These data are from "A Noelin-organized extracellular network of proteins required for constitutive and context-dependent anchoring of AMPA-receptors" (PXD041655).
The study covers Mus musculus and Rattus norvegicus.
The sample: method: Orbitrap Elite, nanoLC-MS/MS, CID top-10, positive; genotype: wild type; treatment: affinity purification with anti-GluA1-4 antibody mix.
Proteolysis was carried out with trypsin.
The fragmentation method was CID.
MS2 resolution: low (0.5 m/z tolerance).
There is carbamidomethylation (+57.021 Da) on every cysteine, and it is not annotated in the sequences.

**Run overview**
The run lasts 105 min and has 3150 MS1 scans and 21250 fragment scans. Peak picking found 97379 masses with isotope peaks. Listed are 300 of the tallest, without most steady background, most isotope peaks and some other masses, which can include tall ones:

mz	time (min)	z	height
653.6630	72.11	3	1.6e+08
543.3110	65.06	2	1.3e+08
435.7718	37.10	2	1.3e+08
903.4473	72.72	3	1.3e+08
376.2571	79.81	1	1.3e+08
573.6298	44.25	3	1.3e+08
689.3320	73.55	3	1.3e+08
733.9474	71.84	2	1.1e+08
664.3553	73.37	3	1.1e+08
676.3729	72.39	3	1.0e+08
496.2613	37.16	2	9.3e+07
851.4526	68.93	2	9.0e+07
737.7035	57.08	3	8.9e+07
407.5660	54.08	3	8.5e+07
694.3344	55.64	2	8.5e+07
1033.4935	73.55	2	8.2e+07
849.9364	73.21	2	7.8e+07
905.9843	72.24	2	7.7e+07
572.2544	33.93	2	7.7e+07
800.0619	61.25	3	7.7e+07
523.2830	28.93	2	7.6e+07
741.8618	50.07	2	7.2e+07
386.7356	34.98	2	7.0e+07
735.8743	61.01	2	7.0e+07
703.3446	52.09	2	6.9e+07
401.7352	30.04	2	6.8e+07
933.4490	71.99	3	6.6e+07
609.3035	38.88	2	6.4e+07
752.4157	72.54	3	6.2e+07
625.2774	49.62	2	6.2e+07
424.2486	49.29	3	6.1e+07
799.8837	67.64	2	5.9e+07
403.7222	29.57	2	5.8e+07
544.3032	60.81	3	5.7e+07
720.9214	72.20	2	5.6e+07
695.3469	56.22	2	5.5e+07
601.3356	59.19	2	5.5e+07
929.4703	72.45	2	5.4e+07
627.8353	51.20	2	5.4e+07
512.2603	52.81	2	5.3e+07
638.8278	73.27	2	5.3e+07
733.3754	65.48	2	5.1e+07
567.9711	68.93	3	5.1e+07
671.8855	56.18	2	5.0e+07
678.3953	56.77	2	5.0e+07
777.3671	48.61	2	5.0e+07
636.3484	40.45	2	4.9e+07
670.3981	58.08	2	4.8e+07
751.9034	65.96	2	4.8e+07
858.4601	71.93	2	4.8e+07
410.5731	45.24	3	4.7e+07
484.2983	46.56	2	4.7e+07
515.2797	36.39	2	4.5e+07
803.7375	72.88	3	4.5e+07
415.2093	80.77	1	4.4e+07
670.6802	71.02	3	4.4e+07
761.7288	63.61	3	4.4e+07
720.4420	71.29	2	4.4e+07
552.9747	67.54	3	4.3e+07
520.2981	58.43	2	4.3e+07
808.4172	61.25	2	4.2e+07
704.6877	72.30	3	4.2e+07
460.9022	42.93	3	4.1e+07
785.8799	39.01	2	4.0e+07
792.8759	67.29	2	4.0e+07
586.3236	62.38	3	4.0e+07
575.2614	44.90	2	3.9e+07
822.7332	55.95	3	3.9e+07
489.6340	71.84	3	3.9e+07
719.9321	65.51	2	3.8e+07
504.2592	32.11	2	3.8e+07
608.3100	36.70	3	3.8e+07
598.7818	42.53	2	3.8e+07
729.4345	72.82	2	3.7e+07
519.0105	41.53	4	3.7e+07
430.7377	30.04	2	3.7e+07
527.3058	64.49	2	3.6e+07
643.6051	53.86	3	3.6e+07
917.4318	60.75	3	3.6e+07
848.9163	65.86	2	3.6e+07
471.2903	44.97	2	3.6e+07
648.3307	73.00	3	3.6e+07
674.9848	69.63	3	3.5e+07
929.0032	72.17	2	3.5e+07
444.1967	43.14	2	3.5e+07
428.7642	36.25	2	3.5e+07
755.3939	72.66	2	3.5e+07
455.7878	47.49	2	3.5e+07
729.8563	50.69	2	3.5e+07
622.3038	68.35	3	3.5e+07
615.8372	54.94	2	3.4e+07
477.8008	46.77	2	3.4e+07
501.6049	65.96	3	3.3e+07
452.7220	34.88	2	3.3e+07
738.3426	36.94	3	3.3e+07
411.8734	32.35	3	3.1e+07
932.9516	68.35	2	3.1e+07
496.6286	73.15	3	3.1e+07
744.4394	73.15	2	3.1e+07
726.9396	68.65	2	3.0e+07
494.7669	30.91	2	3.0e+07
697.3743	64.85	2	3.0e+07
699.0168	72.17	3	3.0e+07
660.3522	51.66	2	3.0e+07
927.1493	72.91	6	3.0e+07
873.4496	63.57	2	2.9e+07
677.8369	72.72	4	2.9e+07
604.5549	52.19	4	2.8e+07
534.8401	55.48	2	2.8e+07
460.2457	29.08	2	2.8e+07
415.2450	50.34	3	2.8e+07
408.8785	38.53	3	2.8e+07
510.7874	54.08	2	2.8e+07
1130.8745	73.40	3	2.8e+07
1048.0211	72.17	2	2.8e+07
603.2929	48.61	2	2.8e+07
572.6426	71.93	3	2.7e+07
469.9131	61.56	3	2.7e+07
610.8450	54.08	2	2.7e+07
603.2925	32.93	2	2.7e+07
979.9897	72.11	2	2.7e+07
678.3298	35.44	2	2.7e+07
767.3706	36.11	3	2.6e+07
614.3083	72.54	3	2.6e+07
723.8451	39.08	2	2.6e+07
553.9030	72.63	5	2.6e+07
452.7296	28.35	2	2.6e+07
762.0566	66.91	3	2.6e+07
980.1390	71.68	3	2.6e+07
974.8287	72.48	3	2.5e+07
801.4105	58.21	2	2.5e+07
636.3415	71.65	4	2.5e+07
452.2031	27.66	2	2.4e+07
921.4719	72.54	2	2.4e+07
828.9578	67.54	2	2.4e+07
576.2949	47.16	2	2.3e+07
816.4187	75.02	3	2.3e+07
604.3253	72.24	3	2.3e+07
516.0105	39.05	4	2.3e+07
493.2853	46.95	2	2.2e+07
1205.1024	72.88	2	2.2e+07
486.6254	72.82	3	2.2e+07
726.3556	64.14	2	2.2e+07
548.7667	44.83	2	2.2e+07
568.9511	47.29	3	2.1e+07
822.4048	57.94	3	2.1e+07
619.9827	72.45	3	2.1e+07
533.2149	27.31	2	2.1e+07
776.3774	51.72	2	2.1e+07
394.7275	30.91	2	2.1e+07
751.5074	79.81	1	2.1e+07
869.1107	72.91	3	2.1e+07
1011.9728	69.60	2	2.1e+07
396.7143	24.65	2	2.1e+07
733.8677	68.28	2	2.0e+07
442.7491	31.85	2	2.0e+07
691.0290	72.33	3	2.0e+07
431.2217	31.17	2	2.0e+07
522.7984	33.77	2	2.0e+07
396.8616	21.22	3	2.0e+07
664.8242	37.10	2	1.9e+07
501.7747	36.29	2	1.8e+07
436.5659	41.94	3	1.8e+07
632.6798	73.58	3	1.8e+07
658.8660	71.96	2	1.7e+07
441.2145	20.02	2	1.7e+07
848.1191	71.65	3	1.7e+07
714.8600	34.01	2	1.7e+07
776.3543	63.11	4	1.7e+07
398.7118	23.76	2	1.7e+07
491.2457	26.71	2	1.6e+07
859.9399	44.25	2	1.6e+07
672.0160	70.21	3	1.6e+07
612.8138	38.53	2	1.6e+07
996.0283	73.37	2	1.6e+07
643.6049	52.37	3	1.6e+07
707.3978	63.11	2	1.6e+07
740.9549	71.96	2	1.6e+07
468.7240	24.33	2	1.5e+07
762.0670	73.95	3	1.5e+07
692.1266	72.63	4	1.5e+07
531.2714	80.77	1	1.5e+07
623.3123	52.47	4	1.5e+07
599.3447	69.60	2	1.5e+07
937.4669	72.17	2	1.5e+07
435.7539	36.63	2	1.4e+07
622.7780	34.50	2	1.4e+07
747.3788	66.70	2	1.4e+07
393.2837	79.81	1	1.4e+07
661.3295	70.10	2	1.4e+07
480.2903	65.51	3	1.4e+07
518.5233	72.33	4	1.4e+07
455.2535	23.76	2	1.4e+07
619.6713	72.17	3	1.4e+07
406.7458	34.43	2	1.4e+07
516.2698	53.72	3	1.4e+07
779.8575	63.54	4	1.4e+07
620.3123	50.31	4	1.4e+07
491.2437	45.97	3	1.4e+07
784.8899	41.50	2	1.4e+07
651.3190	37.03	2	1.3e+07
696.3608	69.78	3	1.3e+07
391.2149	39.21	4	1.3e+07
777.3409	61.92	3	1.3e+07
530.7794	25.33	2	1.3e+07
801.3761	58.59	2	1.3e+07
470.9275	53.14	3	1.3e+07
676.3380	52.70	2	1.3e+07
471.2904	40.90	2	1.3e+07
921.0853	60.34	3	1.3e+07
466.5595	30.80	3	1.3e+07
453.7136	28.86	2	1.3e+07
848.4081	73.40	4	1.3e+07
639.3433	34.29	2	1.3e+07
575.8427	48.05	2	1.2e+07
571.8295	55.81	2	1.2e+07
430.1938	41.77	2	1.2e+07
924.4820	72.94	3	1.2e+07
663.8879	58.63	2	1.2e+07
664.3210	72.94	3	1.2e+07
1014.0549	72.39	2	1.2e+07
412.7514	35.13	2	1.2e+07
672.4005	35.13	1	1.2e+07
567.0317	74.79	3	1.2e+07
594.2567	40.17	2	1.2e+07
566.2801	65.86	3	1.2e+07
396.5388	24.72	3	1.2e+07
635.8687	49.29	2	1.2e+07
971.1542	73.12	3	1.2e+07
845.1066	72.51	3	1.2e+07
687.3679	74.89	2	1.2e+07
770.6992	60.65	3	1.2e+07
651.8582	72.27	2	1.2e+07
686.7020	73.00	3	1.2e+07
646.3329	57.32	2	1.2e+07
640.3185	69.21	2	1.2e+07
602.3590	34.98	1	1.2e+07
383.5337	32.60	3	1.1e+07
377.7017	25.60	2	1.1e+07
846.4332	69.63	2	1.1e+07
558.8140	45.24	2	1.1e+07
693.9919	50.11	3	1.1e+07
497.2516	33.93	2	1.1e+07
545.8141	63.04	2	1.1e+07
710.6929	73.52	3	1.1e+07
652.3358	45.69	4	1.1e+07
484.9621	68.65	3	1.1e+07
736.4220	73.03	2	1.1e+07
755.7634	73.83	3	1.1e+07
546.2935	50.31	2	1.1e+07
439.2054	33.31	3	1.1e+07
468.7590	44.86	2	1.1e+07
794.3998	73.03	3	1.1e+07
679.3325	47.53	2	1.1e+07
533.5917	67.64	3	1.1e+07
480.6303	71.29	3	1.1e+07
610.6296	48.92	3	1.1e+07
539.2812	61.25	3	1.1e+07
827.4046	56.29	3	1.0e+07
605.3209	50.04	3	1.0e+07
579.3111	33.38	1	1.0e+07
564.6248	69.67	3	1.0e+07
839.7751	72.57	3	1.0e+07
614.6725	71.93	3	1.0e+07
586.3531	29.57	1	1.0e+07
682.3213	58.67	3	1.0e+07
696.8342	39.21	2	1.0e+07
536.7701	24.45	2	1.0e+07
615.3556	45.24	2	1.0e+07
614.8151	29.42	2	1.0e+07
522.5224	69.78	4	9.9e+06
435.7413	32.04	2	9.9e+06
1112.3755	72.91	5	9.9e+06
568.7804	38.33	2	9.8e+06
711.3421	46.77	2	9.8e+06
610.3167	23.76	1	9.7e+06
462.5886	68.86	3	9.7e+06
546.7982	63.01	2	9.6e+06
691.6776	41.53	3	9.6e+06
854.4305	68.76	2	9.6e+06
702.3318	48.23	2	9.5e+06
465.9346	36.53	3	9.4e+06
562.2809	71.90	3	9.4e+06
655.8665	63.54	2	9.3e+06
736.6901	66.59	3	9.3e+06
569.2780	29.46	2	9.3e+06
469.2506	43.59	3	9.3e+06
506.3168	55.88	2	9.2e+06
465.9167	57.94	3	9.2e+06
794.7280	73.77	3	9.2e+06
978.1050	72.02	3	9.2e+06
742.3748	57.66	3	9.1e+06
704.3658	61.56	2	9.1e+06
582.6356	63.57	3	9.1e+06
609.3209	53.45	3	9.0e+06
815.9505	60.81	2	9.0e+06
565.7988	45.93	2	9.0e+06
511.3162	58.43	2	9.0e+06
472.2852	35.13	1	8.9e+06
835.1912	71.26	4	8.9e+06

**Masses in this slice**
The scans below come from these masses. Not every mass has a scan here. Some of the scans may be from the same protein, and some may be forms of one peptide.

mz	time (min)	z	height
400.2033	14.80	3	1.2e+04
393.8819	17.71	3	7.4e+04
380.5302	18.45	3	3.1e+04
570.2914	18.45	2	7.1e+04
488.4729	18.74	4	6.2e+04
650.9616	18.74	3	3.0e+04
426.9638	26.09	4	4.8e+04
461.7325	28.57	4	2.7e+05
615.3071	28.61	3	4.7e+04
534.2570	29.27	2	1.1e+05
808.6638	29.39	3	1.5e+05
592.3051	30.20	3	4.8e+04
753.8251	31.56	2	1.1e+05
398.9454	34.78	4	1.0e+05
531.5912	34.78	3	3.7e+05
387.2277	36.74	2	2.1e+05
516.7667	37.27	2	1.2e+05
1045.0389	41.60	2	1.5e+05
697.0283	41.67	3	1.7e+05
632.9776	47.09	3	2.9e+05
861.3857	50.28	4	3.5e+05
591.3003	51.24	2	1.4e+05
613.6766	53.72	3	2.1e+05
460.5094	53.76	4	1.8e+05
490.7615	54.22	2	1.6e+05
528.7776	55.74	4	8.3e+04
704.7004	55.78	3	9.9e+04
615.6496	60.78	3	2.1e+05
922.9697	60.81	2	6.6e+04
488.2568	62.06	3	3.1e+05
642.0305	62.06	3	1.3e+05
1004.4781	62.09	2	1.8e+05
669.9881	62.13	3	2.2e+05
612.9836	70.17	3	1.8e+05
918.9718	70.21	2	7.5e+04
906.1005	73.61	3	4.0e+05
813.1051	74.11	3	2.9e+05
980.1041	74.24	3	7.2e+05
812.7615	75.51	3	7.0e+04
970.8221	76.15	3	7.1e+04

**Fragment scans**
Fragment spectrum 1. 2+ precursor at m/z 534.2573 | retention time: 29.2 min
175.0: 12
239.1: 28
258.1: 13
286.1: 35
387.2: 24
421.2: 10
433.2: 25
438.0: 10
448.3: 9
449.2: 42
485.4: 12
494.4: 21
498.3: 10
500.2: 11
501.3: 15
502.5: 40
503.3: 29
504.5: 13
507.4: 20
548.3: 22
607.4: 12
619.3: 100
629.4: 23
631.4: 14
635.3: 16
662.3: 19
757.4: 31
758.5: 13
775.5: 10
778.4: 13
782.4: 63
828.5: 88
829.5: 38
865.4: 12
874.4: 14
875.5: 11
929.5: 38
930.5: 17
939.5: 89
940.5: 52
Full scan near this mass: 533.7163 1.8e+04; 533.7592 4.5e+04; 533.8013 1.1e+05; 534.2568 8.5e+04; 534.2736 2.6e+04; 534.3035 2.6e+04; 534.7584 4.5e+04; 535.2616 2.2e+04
Putative peptide: DGLYVSSNGR, 0.99
Source protein: Centrosomal protein of 170 kDa protein B (Cep170b, Q80U49)
Assignments: y1+ = 175.0; y4+ = 433.2; y6+ = 619.3; y7+ = 782.4; y8++ = 448.3; b3+ = 286.1; b4+ = 449.2; b5+ = 548.3; b6+ = 635.3; a3+ = 258.1; a4+ = 421.2; a9+ = 865.4

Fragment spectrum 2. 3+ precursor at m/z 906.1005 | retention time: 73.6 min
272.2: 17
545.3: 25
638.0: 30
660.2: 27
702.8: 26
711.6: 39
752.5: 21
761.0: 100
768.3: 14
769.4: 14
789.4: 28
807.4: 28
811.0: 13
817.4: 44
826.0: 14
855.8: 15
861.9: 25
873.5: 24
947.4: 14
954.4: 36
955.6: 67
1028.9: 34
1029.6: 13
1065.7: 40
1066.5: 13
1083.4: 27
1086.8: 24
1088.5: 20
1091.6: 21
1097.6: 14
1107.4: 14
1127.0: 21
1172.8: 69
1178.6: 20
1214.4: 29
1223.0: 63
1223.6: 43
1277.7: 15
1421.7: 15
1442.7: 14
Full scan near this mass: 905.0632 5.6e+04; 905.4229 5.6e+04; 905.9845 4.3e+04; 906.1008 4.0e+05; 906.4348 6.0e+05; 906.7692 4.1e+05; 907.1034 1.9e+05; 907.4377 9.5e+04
Putative peptide: DPQELLHNQQAFVIEFFDGDTPR, 0.99
Source protein: Centrosomal protein of 170 kDa protein B (Cep170b, Q80U49)
Assignments: y2+ = 272.2; y5+ = 545.3; y6+ = 660.2; y7+ = 807.4; y8+ = 954.4; y9+ = 1083.4; y12+ = 1442.7; b8+ = 947.4; b11++ = 638.0; b12+ = 1421.7; b12++ = 711.6; b13++ = 761.0; b14++ = 817.4; b16++ = 955.6; b17++ = 1028.9; b18++ = 1086.8; b20++ = 1172.8; b21++ = 1223.0; y7-H2O+ = 789.4; y10-H2O+ = 1178.6; b12-NH3++ or b12-H2O++ = 702.8

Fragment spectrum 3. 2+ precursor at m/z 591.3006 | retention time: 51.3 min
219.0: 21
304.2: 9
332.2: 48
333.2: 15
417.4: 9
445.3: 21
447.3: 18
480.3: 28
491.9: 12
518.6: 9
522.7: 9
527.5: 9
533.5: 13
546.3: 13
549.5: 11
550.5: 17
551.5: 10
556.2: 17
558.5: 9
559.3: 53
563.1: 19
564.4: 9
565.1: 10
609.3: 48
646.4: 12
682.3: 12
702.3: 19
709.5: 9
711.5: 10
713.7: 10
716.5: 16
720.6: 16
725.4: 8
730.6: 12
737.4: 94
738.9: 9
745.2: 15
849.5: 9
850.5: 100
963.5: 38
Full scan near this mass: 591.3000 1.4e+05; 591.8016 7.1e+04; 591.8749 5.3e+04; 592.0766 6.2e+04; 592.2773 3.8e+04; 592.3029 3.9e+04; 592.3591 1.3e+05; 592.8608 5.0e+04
Putative peptide: M[Oxidation]ALLQEFASR, 0.99
Source protein: Centrosomal protein of 170 kDa protein B (Cep170b, Q80U49)
Assignments: y3+ = 333.2; y4+ = 480.3; y5+ = 609.3; y6+ = 737.4; y7+ = 850.5; y8+ = 963.5; b2+ = 219.0; b3+ = 332.2; b4+ = 445.3; b6+ = 702.3; b7+ = 849.5; a3+ = 304.2

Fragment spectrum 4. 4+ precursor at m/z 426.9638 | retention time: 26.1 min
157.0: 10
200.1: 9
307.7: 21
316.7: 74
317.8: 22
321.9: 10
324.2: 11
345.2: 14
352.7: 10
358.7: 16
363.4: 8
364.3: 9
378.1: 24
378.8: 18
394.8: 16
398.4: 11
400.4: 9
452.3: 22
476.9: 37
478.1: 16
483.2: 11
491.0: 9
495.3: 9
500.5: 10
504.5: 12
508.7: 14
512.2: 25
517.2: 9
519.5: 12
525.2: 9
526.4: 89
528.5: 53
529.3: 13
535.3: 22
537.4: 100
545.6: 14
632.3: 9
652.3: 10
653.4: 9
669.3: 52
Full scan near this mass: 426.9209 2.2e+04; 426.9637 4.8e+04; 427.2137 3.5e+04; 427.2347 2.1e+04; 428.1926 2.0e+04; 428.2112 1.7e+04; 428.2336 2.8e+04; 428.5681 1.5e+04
Putative peptide: QHRPTPADLGPGDTSR, 0.99
Source protein: Centrosomal protein of 170 kDa protein B (Cep170b, Q80U49)
Assignments: y3+ = 363.4; y5+ = 535.3; y6+ = 632.3; y6++ = 316.7; y15+++ = 526.4; b7++ = 394.8; b8++ = 452.3; b9++ = 508.7; b10++ = 537.4; y5-H2O+ = 517.2; b10-H2O++ = 528.5; y3-H2O+ or y7++ = 345.2

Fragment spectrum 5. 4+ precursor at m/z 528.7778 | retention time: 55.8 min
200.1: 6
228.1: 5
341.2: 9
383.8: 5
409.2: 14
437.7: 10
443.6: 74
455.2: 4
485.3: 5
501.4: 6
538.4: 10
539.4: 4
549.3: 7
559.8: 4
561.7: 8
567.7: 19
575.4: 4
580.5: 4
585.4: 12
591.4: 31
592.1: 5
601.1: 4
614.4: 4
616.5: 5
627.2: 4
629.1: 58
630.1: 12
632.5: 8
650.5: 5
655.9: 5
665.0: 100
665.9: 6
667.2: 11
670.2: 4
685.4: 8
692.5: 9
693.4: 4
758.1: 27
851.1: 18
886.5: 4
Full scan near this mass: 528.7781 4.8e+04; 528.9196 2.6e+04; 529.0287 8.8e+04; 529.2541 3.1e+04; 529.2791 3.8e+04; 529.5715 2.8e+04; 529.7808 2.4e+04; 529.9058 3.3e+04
Putative peptide: NLIAWSVPLESKDDDGKPK, 0.99
Source protein: S phase cyclin A-associated protein in the ER (Scaper, F8VQ70)
Assignments: y10++ = 559.8; y11++ = 616.5; y12++ = 665.0; y12+++ = 443.6; y14++ = 758.1; y15++ = 851.1; y15+++ = 567.7; y16++ = 886.5; y16+++ = 591.4; y17+++ = 629.1; b2+ = 228.1; b3+ = 341.2; b6+ = 685.4; b12++ = 670.2; b5-H2O+ = 580.5; a2+ = 200.1

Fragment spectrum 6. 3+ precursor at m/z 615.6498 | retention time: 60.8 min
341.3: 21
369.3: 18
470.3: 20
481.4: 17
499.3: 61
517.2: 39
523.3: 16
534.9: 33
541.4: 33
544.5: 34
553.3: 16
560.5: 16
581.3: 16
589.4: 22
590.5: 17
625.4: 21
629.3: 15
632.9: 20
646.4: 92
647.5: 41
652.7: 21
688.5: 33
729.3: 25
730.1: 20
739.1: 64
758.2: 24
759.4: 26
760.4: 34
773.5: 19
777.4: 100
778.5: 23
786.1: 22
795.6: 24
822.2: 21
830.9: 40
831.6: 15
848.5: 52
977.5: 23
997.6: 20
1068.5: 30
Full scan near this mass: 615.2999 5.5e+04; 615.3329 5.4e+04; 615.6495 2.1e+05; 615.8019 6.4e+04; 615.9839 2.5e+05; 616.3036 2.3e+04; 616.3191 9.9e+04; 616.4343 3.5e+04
Putative peptide: LAALTAAQQEAMEELQK, 0.99
Source protein: S phase cyclin A-associated protein in the ER (Scaper, F8VQ70)
Assignments: y4+ = 517.2; y5+ = 646.4; y6+ = 777.4; y7+ = 848.5; y8+ = 977.5; y9++ = 553.3; y11++ = 652.7; y12++ = 688.5; y13++ = 739.1; y14++ = 795.6; y15++ = 830.9; b4+ = 369.3; b5+ = 470.3; b6+ = 541.4; b10+ = 997.6; b10++ = 499.3; b11+ = 1068.5; b11++ = 534.9; b14++ = 729.3; b15++ = 786.1; y5-NH3+ = 629.3; y6-H2O+ = 759.4; y6-NH3+ = 760.4; b6-H2O+ = 523.3; a4+ = 341.3; y5+ iso1 = 647.5; y6+ iso1 = 778.5

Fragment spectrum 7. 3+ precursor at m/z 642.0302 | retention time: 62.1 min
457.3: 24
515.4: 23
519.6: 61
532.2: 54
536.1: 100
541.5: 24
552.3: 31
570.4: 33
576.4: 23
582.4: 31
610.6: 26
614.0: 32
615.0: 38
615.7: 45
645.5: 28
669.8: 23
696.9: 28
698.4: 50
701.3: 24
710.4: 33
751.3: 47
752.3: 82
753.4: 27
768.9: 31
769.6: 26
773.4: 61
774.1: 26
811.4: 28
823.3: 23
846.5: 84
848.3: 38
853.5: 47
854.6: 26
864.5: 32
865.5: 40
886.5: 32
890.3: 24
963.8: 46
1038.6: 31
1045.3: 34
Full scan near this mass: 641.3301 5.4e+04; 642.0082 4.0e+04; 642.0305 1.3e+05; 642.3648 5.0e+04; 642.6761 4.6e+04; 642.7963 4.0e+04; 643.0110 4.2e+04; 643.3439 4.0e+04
Putative peptide: TQQVLQLQVLQLQQEK, 0.99
Source protein: Leucine zipper putative tumor suppressor 1 (Lzts1, P60853)
Assignments: y4+ = 532.2; y5+ = 645.5; y6+ = 773.4; y7+ = 886.5; y10++ = 614.0; y14++ = 848.3; b4+ = 457.3; b5+ = 570.4; b6+ = 698.4; b7+ = 811.4; b9+ = 1038.6; b10++ = 576.4; b12++ = 696.9; b5-H2O+ = 552.3

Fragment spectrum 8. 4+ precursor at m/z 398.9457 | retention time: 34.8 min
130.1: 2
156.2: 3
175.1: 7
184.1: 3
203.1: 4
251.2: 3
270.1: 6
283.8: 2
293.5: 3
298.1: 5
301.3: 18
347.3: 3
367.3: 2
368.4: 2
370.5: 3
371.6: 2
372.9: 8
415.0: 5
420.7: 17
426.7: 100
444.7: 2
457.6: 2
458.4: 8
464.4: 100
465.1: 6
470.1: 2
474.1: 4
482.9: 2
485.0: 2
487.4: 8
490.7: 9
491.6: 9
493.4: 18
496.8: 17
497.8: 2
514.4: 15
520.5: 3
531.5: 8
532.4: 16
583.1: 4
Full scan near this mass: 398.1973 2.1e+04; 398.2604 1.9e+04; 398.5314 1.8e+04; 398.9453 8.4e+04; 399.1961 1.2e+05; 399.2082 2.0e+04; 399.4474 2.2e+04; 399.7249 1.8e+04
Putative peptide: DSLLHSSDHPLSER, 0.99
Source protein: S phase cyclin A-associated protein in the ER (Scaper, F8VQ70)
Assignments: y5++ = 301.3; y9++ = 514.4; y11+++ = 426.7; y12+++ = 464.4; y13+++ = 493.4; b2+ = 203.1; b9++ = 496.8; b3-H2O+ = 298.1

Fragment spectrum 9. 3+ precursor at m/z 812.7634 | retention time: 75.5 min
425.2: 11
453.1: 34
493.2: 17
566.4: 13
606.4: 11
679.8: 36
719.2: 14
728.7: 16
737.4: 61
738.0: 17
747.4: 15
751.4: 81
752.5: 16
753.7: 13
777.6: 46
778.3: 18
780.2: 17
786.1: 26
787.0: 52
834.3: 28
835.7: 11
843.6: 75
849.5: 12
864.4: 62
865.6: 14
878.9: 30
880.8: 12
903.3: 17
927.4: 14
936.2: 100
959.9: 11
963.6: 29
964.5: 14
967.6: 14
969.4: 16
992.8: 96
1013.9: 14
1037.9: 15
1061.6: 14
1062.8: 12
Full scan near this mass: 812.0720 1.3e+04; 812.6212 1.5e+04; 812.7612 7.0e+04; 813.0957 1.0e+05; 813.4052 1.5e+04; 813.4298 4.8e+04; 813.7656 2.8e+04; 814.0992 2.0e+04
Putative peptide: [Gln->pyro-Glu]-QLEVINAIVDPSLNLDLLM[Oxidation]GNR, 0.99
Source protein: Centrosomal protein of 170 kDa protein B (Cep170b, Q80U49)
Assignments: y4+ = 493.2; y5+ = 606.4; y6+ = 719.2; y7+ = 834.3; y9+ = 1061.6; y12++ = 679.8; y13++ = 737.4; y14++ = 787.0; y15++ = 843.6; y16++ = 878.9; y17++ = 936.2; y18++ = 992.8; b4+ = 453.1; b5+ = 566.4; b7+ = 751.4; b8+ = 864.4; b9+ = 963.6; a4+ = 425.2; b7+ iso1 = 752.5; b8+ iso1 = 865.6; b9+ iso1 = 964.5

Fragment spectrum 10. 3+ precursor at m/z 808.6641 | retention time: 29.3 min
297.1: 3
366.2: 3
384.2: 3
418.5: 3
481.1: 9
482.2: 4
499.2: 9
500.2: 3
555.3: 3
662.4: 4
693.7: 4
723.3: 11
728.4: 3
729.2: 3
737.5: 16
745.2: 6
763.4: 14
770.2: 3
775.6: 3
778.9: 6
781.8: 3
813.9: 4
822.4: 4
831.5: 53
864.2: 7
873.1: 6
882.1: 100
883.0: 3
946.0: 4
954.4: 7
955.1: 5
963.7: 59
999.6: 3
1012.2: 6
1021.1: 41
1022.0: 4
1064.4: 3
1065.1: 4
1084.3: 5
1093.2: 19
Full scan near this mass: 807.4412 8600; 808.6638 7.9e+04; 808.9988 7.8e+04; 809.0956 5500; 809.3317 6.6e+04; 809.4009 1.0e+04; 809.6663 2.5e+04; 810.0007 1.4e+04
Putative peptide: [Gln->pyro-Glu]-QQGSDYTSTSEEEYGSHHSSPK, 0.99
Source protein: Centrosomal protein of 170 kDa protein B (Cep170b, Q80U49)
Assignments: y4+ = 418.5; y5+ = 555.3; y9+ = 999.6; y13++ = 737.5; y15++ = 831.5; y16++ = 882.1; y17++ = 963.7; y18++ = 1021.1; y19++ = 1064.4; y20++ = 1093.2; b3+ = 297.1; b4+ = 384.2; b5+ = 499.2; b6+ = 662.4; b7+ = 763.4; y20-H2O+++ = 723.3; b4-H2O+ = 366.2; b5-H2O+ = 481.1; b7-H2O+ = 745.2; b5+ iso1 = 500.2

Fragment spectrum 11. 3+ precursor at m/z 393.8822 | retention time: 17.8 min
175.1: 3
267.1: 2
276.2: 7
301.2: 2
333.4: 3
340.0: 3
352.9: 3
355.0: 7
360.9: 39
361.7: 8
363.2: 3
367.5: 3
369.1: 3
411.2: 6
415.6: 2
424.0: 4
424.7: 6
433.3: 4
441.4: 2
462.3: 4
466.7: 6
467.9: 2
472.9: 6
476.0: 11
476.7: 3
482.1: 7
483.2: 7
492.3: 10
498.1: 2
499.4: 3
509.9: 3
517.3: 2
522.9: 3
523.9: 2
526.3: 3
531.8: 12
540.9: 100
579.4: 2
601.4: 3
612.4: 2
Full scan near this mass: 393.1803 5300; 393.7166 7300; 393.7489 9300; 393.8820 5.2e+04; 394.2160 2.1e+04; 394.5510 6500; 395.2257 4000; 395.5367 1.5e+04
Putative peptide: VPEEALKHEK, 0.95
Source protein: Centrosomal protein of 170 kDa protein B (Cep170b, Q80U49) (or a close relative)
Assignments: y2+ = 276.2; y8++ = 492.3; y9++ = 540.9; y9+++ = 360.9; b5+ = 526.3; y9-H2O++ = 531.8

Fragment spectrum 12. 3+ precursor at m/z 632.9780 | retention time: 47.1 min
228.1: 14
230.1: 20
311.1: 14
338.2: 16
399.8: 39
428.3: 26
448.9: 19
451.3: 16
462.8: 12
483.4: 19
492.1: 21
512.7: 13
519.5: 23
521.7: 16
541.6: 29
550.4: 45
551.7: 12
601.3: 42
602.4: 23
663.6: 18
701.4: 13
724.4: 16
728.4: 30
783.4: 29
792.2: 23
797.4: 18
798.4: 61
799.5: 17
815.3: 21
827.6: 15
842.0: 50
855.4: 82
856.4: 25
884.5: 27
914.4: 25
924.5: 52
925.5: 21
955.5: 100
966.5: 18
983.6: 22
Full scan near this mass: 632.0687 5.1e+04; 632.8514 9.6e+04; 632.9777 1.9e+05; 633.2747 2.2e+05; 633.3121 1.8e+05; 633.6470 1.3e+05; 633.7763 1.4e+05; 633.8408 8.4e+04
Putative peptide: LHGCFLSVQGPVDENPK, 0.99
Source protein: S phase cyclin A-associated protein in the ER (Scaper, F8VQ70)
Assignments: y6+ = 701.4; y7+ = 798.4; y7++ = 399.8; y8+ = 855.4; y8++ = 428.3; y9+ = 983.6; y9++ = 492.1; b6+ = 728.4; b7+ = 815.3; b8+ = 914.4; b9++ = 521.7; b10++ = 550.4; b15++ = 827.6; y9-H2O++ = 483.4; b7-H2O+ = 797.4; b8-H2O++ = 448.9; y7+ iso1 = 799.5; y8+ iso1 = 856.4

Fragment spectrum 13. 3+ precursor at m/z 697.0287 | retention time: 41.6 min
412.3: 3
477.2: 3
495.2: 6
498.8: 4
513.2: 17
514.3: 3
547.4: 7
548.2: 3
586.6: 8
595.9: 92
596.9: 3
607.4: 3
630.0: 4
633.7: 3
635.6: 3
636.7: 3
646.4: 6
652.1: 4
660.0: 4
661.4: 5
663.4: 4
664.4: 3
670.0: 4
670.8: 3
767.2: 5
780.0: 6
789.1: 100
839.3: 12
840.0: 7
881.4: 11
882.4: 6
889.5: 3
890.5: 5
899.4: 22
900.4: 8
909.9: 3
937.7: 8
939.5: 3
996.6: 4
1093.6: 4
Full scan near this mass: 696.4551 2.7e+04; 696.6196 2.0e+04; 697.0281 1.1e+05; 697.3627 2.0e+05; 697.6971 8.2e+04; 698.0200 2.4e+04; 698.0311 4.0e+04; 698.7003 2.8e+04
Putative peptide: GASPVTPSTTPPPPTDPQLTK, 0.90
Source protein: Centrosomal protein of 170 kDa protein B (Cep170b, Q80U49)
Assignments: y12++ = 646.4; y15++ = 789.1; y16++ = 839.3; y18++ = 937.7; b5+ = 412.3; b6+ = 513.2; y11++ or b13++ = 595.9; b10-H2O+ or y8-H2O+ = 881.4; b10+ or y8+ = 899.4; b6+ iso1 = 514.3

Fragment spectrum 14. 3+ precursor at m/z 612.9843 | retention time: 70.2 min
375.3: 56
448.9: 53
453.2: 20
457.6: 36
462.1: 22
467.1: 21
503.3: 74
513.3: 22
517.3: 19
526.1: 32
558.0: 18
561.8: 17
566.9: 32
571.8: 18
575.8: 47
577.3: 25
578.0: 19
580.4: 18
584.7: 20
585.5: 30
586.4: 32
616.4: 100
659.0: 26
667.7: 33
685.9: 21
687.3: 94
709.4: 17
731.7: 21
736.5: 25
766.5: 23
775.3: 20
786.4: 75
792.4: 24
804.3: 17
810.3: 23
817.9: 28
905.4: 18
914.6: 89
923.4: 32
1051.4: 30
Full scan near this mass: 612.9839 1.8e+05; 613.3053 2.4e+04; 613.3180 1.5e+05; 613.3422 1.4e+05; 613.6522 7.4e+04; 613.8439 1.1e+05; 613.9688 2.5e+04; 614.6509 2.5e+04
Putative peptide: DSYTQNTIQVAIQSLR, 0.99
Source protein: S phase cyclin A-associated protein in the ER (Scaper, F8VQ70)
Assignments: y3+ = 375.3; y4+ = 503.3; y5+ = 616.4; y6+ = 687.3; y7+ = 786.4; y8+ = 914.6; y8++ = 457.6; y12++ = 685.9; y13++ = 736.5; y14++ = 817.9; b4+ = 467.1; b6+ = 709.4; b7+ = 810.3; b8+ = 923.4; b8++ = 462.1; b9+ = 1051.4; b9++ = 526.1; b10++ = 575.8; b12++ = 667.7; b13++ = 731.7; b14++ = 775.3; b8-H2O+ = 905.4; b8-H2O++ = 453.2; b9-H2O++ = 517.3; b10-H2O++ = 566.9; b12-H2O++ = 659.0; b14-H2O++ = 766.5

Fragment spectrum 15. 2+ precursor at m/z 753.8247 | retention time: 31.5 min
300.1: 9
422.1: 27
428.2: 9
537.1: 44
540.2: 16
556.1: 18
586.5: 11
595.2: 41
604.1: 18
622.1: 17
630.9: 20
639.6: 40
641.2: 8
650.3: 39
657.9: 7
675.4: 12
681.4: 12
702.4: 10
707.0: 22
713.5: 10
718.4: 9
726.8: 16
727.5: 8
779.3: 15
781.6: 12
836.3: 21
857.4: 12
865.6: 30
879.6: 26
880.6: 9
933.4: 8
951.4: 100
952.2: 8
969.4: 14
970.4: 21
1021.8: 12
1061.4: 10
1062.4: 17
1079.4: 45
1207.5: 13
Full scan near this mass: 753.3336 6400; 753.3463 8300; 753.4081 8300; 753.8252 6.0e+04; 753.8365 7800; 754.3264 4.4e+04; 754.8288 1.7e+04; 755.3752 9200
Putative peptide: DLAQQN[Deamidated]GELDSCR, 0.99
Source protein: Centrosomal protein of 170 kDa protein B (Cep170b, Q80U49)
Assignments: y3+ = 422.1; y4+ = 537.1; y5+ = 650.3; y6+ = 779.3; y7+ = 836.3; y8+ = 951.4; y9+ = 1079.4; y9++ = 540.2; y10+ = 1207.5; y10++ = 604.1; y11++ = 639.6; b3+ = 300.1; b4+ = 428.2; b5+ = 556.1; b8+ = 857.4; b9+ = 970.4; y8-H2O+ = 933.4; y9-H2O+ = 1061.4; y9-NH3+ = 1062.4; y10-H2O++ = 595.2; y11-H2O++ = 630.9; y8+ iso1 = 952.2

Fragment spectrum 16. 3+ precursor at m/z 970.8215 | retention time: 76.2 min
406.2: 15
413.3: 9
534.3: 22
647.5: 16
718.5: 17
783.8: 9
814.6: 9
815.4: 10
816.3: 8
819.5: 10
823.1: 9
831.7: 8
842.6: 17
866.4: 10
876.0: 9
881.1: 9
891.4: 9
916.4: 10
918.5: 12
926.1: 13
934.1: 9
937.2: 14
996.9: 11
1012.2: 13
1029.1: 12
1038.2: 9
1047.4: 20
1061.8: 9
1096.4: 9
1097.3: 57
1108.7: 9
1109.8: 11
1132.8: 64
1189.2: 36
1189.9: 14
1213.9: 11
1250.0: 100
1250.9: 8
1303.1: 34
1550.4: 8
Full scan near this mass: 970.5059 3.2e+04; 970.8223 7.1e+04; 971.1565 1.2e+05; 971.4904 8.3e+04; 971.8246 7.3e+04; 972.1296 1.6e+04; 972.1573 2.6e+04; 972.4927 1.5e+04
Putative peptide: DLALPVGNELEEDLEILEEAALQVCK, 0.90
Source protein: E3 ubiquitin-protein ligase MYCBP2 (Mycbp2, Q7TPH6)
Assignments: y3+ = 406.2; y4+ = 534.3; y5+ = 647.5; y6+ = 718.5; y8+ = 918.5; y9+ = 1047.4; y22++ = 1250.0; b4+ = 413.3; b15++ = 819.5; b16++ = 876.0; b18++ = 996.9; b19++ = 1061.8; b20++ = 1097.3; b21++ = 1132.8; b22++ = 1189.2; b24++ = 1303.1; b9-H2O+ = 891.4

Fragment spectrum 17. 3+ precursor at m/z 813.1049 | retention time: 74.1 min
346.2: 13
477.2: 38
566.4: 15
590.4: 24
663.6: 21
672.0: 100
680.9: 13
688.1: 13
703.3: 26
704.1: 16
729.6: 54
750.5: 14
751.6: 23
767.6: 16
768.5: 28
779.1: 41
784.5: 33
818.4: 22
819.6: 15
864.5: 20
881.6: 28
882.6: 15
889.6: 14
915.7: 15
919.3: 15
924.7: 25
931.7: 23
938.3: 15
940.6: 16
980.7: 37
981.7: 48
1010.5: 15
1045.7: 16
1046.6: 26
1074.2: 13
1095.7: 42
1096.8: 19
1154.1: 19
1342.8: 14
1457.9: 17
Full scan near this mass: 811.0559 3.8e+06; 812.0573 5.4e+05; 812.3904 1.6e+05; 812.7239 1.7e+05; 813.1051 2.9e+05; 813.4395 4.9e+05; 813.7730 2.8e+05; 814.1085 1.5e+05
Putative peptide: QLEVINAIVDPSLNLDLLMGNR, 0.99
Source protein: Centrosomal protein of 170 kDa protein B (Cep170b, Q80U49)
Assignments: y3+ = 346.2; y4+ = 477.2; y5+ = 590.4; y6+ = 703.3; y7+ = 818.4; y8+ = 931.7; y9+ = 1045.7; y12+ = 1342.8; y12++ = 672.0; y13+ = 1457.9; y13++ = 729.6; y14++ = 779.1; b7+ = 768.5; b8+ = 881.6; b9+ = 980.7; b10+ = 1095.7; b17++ = 924.7; b19++ = 1046.6; b5-NH3+ = 566.4; b7-H2O+ = 750.5; b7-NH3+ = 751.6; b8-NH3+ = 864.5; b13-H2O++ = 688.1; b17-H2O++ = 915.7; y7+ iso1 = 819.6; b8+ iso1 = 882.6; b10+ iso1 = 1096.8

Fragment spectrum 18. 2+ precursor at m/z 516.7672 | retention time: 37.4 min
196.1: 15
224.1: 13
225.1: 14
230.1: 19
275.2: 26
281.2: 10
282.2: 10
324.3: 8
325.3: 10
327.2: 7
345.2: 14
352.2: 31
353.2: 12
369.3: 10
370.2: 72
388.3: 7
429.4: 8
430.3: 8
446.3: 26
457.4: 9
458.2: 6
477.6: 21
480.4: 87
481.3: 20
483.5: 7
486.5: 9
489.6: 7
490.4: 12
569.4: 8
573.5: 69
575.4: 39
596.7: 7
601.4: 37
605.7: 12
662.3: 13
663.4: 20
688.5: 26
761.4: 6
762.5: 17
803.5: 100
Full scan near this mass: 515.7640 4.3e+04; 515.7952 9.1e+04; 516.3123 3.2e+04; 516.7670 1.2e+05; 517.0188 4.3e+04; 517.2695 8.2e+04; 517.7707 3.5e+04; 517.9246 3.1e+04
Putative peptide: TQDLESALR, 0.99
Source protein: Leucine zipper putative tumor suppressor 1 (Lzts1, P60853)
Assignments: y4+ = 446.3; y5+ = 575.4; y6+ = 688.5; y7+ = 803.5; b2+ = 230.1; b3+ = 345.2; b4+ = 458.2; y4-NH3+ = 429.4; b3-H2O+ = 327.2; a4+ = 430.3

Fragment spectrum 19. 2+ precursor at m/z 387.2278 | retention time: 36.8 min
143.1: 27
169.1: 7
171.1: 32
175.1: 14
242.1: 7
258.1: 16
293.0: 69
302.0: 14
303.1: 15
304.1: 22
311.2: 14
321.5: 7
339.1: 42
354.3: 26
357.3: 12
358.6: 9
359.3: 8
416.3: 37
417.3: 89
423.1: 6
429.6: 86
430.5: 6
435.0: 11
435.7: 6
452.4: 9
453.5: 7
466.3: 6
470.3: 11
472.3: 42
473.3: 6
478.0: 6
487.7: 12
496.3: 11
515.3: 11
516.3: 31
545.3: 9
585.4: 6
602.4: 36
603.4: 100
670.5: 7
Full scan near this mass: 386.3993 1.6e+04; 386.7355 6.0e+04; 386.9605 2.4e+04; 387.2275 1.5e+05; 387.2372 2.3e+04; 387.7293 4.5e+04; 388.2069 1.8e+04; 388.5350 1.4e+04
Putative peptide: AVSVIER, 0.99
Source protein: IRG-type G domain-containing protein (Q3TLR6)
Assignments: y1+ = 175.1; y2+ = 304.1; y3+ = 417.3; y4+ = 516.3; y5+ = 603.4; b2+ = 171.1; b3+ = 258.1; b4+ = 357.3; b5+ = 470.3; y5-H2O+ = 585.4; b5-H2O+ = 452.4; a2+ = 143.1

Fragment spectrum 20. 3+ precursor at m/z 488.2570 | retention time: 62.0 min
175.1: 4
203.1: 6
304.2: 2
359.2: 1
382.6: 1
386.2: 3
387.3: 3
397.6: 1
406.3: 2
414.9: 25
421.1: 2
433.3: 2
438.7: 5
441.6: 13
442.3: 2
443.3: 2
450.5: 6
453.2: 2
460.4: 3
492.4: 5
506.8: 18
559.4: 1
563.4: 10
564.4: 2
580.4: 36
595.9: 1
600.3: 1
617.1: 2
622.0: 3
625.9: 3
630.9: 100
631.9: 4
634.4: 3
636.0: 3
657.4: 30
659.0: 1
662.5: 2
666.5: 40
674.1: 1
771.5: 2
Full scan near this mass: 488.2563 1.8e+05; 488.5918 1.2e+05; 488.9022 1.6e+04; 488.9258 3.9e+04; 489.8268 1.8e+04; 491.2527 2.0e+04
Putative peptide: MATFLQHAAGFLR, 0.99
Source protein: S phase cyclin A-associated protein in the ER (Scaper, F8VQ70)
Assignments: y4+ = 492.4; y5+ = 563.4; y6+ = 634.4; y7+ = 771.5; y7++ = 386.2; y8++ = 450.5; y9++ = 506.8; y10++ = 580.4; y11++ = 630.9; y12++ = 666.5; b2+ = 203.1; b3+ = 304.2; y11-H2O++ = 622.0; y12-H2O++ = 657.4; b4-H2O+ = 433.3; b12-H2O++ = 636.0; y11-H2O+++ or b7++ = 414.9

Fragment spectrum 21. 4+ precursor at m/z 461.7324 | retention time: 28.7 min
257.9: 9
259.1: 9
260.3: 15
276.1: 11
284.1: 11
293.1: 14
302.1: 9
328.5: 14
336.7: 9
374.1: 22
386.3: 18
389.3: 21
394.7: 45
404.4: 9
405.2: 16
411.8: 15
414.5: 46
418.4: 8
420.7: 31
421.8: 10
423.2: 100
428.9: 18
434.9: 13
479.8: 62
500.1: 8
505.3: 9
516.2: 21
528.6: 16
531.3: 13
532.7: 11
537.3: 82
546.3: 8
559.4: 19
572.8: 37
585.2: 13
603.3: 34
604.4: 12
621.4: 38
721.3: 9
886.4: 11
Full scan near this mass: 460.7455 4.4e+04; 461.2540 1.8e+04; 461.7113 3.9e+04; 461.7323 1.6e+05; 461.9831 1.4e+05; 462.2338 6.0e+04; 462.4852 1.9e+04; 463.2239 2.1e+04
Putative peptide: [Gln->pyro-Glu]-QHRPTPADLGPGDTSRR, 0.99
Source protein: Centrosomal protein of 170 kDa protein B (Cep170b, Q80U49)
Assignments: y3+ = 418.4; y4++ = 260.3; y7++ = 394.7; y8++ = 423.2; y9++ = 479.8; y10++ = 537.3; y11++ = 572.8; y12++ = 621.4; y15+++ = 532.7; b3+ = 405.2; b5+ = 603.3; b5++ = 302.1; b7++ = 386.3; b8+ = 886.4; b9++ = 500.1; b12+++ = 404.4; b5-H2O+ = 585.2; b8-H2O++ = 434.9; y12+++ or y8-H2O++ = 414.5; b5+ iso1 = 604.4

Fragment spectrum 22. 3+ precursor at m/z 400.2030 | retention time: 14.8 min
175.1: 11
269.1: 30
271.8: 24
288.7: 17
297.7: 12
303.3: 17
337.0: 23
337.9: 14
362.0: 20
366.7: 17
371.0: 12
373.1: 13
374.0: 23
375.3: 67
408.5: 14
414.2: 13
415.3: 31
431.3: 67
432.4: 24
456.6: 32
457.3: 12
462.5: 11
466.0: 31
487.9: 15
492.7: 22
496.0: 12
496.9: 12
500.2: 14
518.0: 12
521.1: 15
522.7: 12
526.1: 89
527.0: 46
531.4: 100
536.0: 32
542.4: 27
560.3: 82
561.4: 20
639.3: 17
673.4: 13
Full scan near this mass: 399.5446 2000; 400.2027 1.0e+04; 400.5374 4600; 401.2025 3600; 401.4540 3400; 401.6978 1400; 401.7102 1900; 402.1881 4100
Putative peptide: HMEQIEQRK, 0.99
Source protein: S phase cyclin A-associated protein in the ER (Scaper, F8VQ70)
Assignments: y2+ = 303.3; y3+ = 431.3; y4+ = 560.3; y5+ = 673.4; y7++ = 466.0; y8++ = 531.4; b2+ = 269.1; b5+ = 639.3; y3-NH3+ = 414.2; y3+ iso1 = 432.4; y4+ iso1 = 561.4

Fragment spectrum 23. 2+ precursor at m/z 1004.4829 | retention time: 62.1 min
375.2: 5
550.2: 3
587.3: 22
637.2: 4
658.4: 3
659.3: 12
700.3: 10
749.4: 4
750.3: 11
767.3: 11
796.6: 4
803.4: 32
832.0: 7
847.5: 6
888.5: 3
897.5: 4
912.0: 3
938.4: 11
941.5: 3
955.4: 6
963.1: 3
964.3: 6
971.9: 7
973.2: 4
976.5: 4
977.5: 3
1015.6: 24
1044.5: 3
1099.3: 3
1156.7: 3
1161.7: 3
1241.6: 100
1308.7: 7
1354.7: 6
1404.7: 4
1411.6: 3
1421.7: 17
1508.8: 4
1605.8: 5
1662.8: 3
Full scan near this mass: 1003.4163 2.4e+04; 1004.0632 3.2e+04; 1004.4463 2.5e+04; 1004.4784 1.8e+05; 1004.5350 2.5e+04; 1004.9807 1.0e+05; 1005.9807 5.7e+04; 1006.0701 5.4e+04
Putative peptide: ANCGPPGLPEPAFLPDAER, 0.99
Source protein: Centrosomal protein of 170 kDa protein B (Cep170b, Q80U49)
Assignments: y3+ = 375.2; y5+ = 587.3; y6+ = 700.3; y7+ = 847.5; y9+ = 1015.6; y11+ = 1241.6; y12+ = 1354.7; y13+ = 1411.6; y14+ = 1508.8; y15++ = 803.4; y16+ = 1662.8; y16++ = 832.0; y17++ = 912.0; b8+ = 767.3; b12+ = 1161.7; b13+ = 1308.7; b14+ = 1421.7; b7-NH3+ = 637.2; b8-H2O+ = 749.4; b8-NH3+ = 750.3; b10-NH3+ = 976.5; b14-NH3+ = 1404.7; b10-NH3+ iso1 = 977.5

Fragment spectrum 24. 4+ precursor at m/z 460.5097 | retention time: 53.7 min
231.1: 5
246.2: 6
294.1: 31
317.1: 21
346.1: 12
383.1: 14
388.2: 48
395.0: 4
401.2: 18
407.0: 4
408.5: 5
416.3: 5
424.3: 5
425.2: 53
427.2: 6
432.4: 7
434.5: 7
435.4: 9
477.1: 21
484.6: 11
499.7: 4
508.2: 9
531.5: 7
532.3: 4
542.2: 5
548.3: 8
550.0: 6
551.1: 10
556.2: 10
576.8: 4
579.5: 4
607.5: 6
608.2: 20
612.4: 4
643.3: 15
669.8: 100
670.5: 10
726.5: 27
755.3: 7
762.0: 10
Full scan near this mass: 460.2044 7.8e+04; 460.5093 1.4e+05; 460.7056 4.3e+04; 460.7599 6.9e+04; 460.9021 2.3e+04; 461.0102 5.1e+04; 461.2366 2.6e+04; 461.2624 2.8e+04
Putative peptide: LPHISSHPLLQDLAAAR, 0.99
Source protein: Centrosomal protein of 170 kDa protein B (Cep170b, Q80U49)
Assignments: y2+ = 246.2; y3+ = 317.1; y4+ = 388.2; b4++ = 231.1; b8++ = 435.4; b11++ = 612.4; b12++ = 669.8; b13++ = 726.5; b14++ = 762.0

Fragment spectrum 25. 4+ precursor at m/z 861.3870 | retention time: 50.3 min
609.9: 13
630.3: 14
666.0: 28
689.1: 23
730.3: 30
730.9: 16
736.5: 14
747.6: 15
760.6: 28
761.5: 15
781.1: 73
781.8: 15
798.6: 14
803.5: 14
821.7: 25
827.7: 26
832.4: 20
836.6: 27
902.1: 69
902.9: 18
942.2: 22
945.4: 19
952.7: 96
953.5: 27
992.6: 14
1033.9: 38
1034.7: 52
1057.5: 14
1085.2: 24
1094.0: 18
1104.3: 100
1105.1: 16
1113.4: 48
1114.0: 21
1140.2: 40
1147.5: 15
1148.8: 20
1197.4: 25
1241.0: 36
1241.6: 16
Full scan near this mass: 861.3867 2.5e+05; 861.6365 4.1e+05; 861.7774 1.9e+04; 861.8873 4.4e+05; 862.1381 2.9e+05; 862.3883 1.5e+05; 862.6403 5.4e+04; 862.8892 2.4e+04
Putative peptide: KQEEDDSLSDAGTYTIETEAQDQEVEEARR, 0.90
Source protein: Centrosomal protein of 170 kDa protein B (Cep170b, Q80U49)
Assignments: y11++ = 666.0; y12++ = 730.3; y13++ = 781.1; y15++ = 902.1; y16++ = 952.7; y17++ = 1033.9; y19++ = 1113.4; y20++ = 1148.8; b5+ = 630.3; b7+ = 832.4; b8+ = 945.4; b10+ = 1147.5; b11++ = 609.9; b13++ = 689.1; b17++ = 942.2; b18++ = 992.6

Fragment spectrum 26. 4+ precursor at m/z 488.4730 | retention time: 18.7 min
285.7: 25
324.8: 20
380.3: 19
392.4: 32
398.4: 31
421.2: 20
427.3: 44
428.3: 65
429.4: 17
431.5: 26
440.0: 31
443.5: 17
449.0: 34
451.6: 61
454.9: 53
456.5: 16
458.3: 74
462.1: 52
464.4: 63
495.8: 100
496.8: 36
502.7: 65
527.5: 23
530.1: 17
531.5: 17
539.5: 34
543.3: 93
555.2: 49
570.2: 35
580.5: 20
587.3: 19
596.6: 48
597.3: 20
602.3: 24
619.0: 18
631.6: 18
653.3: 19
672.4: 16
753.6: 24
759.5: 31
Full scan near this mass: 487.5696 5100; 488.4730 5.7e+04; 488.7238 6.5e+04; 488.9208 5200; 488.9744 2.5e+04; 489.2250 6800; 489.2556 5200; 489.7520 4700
Putative peptide: GHKHEDGTQSDSEDPLAK, 0.99
Source protein: Centrosomal protein of 170 kDa protein B (Cep170b, Q80U49)
Assignments: y4+ = 428.3; y5+ = 543.3; y6+ = 672.4; y7+ = 759.5; y7++ = 380.3; b9++ = 495.8; b10++ = 539.5; b11+++ = 398.4; y4+ iso1 = 429.4

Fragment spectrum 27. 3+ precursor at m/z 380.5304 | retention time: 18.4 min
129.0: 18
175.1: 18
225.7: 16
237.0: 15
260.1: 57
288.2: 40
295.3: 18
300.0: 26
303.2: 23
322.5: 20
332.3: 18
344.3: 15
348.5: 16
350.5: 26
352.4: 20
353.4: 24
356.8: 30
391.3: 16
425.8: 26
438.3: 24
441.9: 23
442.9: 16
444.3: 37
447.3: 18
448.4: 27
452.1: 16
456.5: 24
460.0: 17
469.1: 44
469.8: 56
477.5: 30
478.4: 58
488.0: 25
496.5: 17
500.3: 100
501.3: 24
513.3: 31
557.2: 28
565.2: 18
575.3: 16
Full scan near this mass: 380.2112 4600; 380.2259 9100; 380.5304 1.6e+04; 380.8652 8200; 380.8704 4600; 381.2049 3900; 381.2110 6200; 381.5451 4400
Putative peptide: HVIQSPSTDR, 0.99
Source protein: S phase cyclin A-associated protein in the ER (Scaper, F8VQ70)
Assignments: y1+ = 175.1; y3+ = 391.3; y5+ = 575.3; y5++ = 288.2; b3+ = 350.5; b8++ = 425.8; y4+ or b4+ = 478.4

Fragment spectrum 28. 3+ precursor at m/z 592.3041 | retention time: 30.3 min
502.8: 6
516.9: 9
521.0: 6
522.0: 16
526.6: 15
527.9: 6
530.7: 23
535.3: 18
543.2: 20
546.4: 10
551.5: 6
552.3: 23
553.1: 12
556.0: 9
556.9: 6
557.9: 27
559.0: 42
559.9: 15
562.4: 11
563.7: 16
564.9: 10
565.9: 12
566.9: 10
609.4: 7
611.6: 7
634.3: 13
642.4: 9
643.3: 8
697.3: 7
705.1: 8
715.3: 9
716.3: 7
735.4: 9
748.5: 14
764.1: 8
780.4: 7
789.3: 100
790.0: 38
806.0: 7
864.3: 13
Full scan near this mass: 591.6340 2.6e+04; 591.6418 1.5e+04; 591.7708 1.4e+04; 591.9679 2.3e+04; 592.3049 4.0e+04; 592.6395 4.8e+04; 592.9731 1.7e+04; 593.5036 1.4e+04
Putative peptide: APSKETTPVETVSAETK, 0.90
Source protein: Centrosomal protein of 170 kDa protein B (Cep170b, Q80U49)
Assignments: y5+ = 535.3; y6+ = 634.3; y7+ = 735.4; b7+ = 715.3; b10++ = 521.0; b7-H2O+ = 697.3; b11-H2O++ = 562.4; b16-H2O++ = 806.0

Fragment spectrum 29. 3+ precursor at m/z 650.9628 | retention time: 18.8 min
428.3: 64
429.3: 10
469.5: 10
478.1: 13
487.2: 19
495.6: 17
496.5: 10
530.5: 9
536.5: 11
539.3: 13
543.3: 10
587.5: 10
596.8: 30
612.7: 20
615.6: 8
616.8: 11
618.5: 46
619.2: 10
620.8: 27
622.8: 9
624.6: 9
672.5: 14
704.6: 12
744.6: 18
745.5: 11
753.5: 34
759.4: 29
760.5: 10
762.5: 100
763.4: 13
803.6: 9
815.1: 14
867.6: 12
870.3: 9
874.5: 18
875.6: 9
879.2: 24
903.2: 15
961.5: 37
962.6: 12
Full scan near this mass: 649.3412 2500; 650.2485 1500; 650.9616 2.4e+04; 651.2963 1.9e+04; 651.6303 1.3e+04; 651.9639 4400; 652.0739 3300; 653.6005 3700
The same neutral mass as scan 26, at another charge and at about the same time. Recurring here: that scan's b10++, y4+, y5+, y6+ and y7+.
Putative peptide: GHKHEDGTQSDSEDPLAK, 0.99
Source protein: Centrosomal protein of 170 kDa protein B (Cep170b, Q80U49)
Assignments: y4+ = 428.3; y5+ = 543.3; y6+ = 672.5; y7+ = 759.4; y8+ = 874.5; y9+ = 961.5; y12++ = 624.6; y15++ = 815.1; y16++ = 879.2; b10++ = 539.3; b11++ = 596.8; b14++ = 762.5; b16++ = 867.6; b17++ = 903.2; y12-H2O++ = 615.6; b10-H2O++ = 530.5; b14-H2O++ = 753.5; y4+ iso1 = 429.3; y7+ iso1 = 760.5; y8+ iso1 = 875.6; y9+ iso1 = 962.6

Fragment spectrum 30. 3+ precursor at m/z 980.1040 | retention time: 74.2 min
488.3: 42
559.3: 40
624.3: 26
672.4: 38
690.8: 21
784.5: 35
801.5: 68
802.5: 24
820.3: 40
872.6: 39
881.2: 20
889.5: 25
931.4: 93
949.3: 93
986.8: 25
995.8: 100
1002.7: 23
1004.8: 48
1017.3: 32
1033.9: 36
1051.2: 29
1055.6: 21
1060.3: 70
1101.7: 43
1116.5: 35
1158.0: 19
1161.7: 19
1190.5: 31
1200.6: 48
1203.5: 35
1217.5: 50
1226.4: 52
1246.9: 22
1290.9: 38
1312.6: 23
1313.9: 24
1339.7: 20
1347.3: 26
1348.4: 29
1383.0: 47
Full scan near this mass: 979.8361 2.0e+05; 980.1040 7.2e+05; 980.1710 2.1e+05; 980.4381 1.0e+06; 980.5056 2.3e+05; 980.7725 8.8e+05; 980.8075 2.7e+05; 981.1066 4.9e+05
Putative peptide: DTDDDEEEPDPYGFIVQTAEIAEIAR, 0.99
Source protein: Centrosomal protein of 170 kDa protein B (Cep170b, Q80U49)
Assignments: y4+ = 488.3; y5+ = 559.3; y6+ = 672.4; y7+ = 801.5; y8+ = 872.6; y10+ = 1101.7; y11+ = 1200.6; y12+ = 1313.9; y16++ = 889.5; y18++ = 995.8; y19++ = 1060.3; y22++ = 1246.9; b7+ = 820.3; b8+ = 949.3; b18++ = 1033.9; b21++ = 1190.5; b22++ = 1226.4; b23++ = 1290.9; b24++ = 1347.3; b25++ = 1383.0; y18-H2O++ = 986.8; y19-H2O++ = 1051.2; y7+ iso1 = 802.5

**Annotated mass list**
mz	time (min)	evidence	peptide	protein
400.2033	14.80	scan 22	HMEQIEQRK	Scaper
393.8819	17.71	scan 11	VPEEALKHEK	Cep170b (or a close relative)
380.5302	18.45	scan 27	HVIQSPSTDR	Scaper
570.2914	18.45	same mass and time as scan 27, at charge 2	HVIQSPSTDR	Scaper
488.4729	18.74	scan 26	GHKHEDGTQSDSEDPLAK	Cep170b
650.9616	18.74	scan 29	GHKHEDGTQSDSEDPLAK	Cep170b
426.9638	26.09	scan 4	QHRPTPADLGPGDTSR	Cep170b
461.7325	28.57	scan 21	[Gln->pyro-Glu]-QHRPTPADLGPGDTSRR	Cep170b
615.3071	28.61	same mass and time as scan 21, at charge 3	[Gln->pyro-Glu]-QHRPTPADLGPGDTSRR	Cep170b
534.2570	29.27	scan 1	DGLYVSSNGR	Cep170b
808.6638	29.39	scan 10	[Gln->pyro-Glu]-QQGSDYTSTSEEEYGSHHSSPK	Cep170b
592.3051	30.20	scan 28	APSKETTPVETVSAETK	Cep170b
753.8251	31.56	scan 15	DLAQQN[Deamidated]GELDSCR	Cep170b
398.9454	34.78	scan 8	DSLLHSSDHPLSER	Scaper
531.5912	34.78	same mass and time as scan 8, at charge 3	DSLLHSSDHPLSER	Scaper
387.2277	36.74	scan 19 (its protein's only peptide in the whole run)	AVSVIER	IRG-type G domain-containing protein (Q3TLR6) (rests on one peptide)
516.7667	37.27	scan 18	TQDLESALR	Lzts1
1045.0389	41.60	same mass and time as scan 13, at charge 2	GASPVTPSTTPPPPTDPQLTK	Cep170b
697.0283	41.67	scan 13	GASPVTPSTTPPPPTDPQLTK	Cep170b
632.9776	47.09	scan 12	LHGCFLSVQGPVDENPK	Scaper
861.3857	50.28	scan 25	KQEEDDSLSDAGTYTIETEAQDQEVEEARR	Cep170b
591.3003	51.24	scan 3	M[Oxidation]ALLQEFASR	Cep170b
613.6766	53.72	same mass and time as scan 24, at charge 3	LPHISSHPLLQDLAAAR	Cep170b
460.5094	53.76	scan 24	LPHISSHPLLQDLAAAR	Cep170b
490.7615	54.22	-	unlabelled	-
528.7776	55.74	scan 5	NLIAWSVPLESKDDDGKPK	Scaper
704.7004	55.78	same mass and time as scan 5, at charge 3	NLIAWSVPLESKDDDGKPK	Scaper
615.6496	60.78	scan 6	LAALTAAQQEAMEELQK	Scaper
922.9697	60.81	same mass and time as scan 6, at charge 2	LAALTAAQQEAMEELQK	Scaper
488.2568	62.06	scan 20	MATFLQHAAGFLR	Scaper
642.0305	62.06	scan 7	TQQVLQLQVLQLQQEK	Lzts1
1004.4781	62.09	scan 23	ANCGPPGLPEPAFLPDAER	Cep170b
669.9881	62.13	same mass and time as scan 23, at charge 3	ANCGPPGLPEPAFLPDAER	Cep170b
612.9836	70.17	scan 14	DSYTQNTIQVAIQSLR	Scaper
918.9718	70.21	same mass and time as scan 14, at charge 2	DSYTQNTIQVAIQSLR	Scaper
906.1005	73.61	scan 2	DPQELLHNQQAFVIEFFDGDTPR	Cep170b
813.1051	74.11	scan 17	QLEVINAIVDPSLNLDLLMGNR	Cep170b
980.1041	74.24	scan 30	DTDDDEEEPDPYGFIVQTAEIAEIAR	Cep170b
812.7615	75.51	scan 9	[Gln->pyro-Glu]-QLEVINAIVDPSLNLDLLM[Oxidation]GNR	Cep170b
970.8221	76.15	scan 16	DLALPVGNELEEDLEILEEAALQVCK	Mycbp2

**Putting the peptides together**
- Scans 1, 2, 3, 4, 9, 10, 11, 13, 15, 17, 21, 23, 24, 25, 26, 28, 29 and 30: 16 peptides of Centrosomal protein of 170 kDa protein B (Cep170b, Q80U49). These scans cover residues 105-114, 197-209, 297-313, 351-368, 393-415, 532-552, 555-584, 626-635, 824-833, 877-893, 1004-1020, 1239-1260, 1288-1313, 1490-1511 and 1553-1571 of its 1574 residues. 1 of the peptides could also come from a close relative.
- Scans 5, 6, 8, 12, 14, 20, 22 and 27: 8 peptides of S phase cyclin A-associated protein in the ER (Scaper, F8VQ70). These scans cover residues 27-45, 180-189, 327-340, 727-743, 756-764, 1114-1143 and 1204-1219 of its 1398 residues.
- Scans 7 and 18: 2 peptides of Leucine zipper putative tumor suppressor 1 (Lzts1, P60853). These scans cover residues 325-340 and 431-439 of its 599 residues.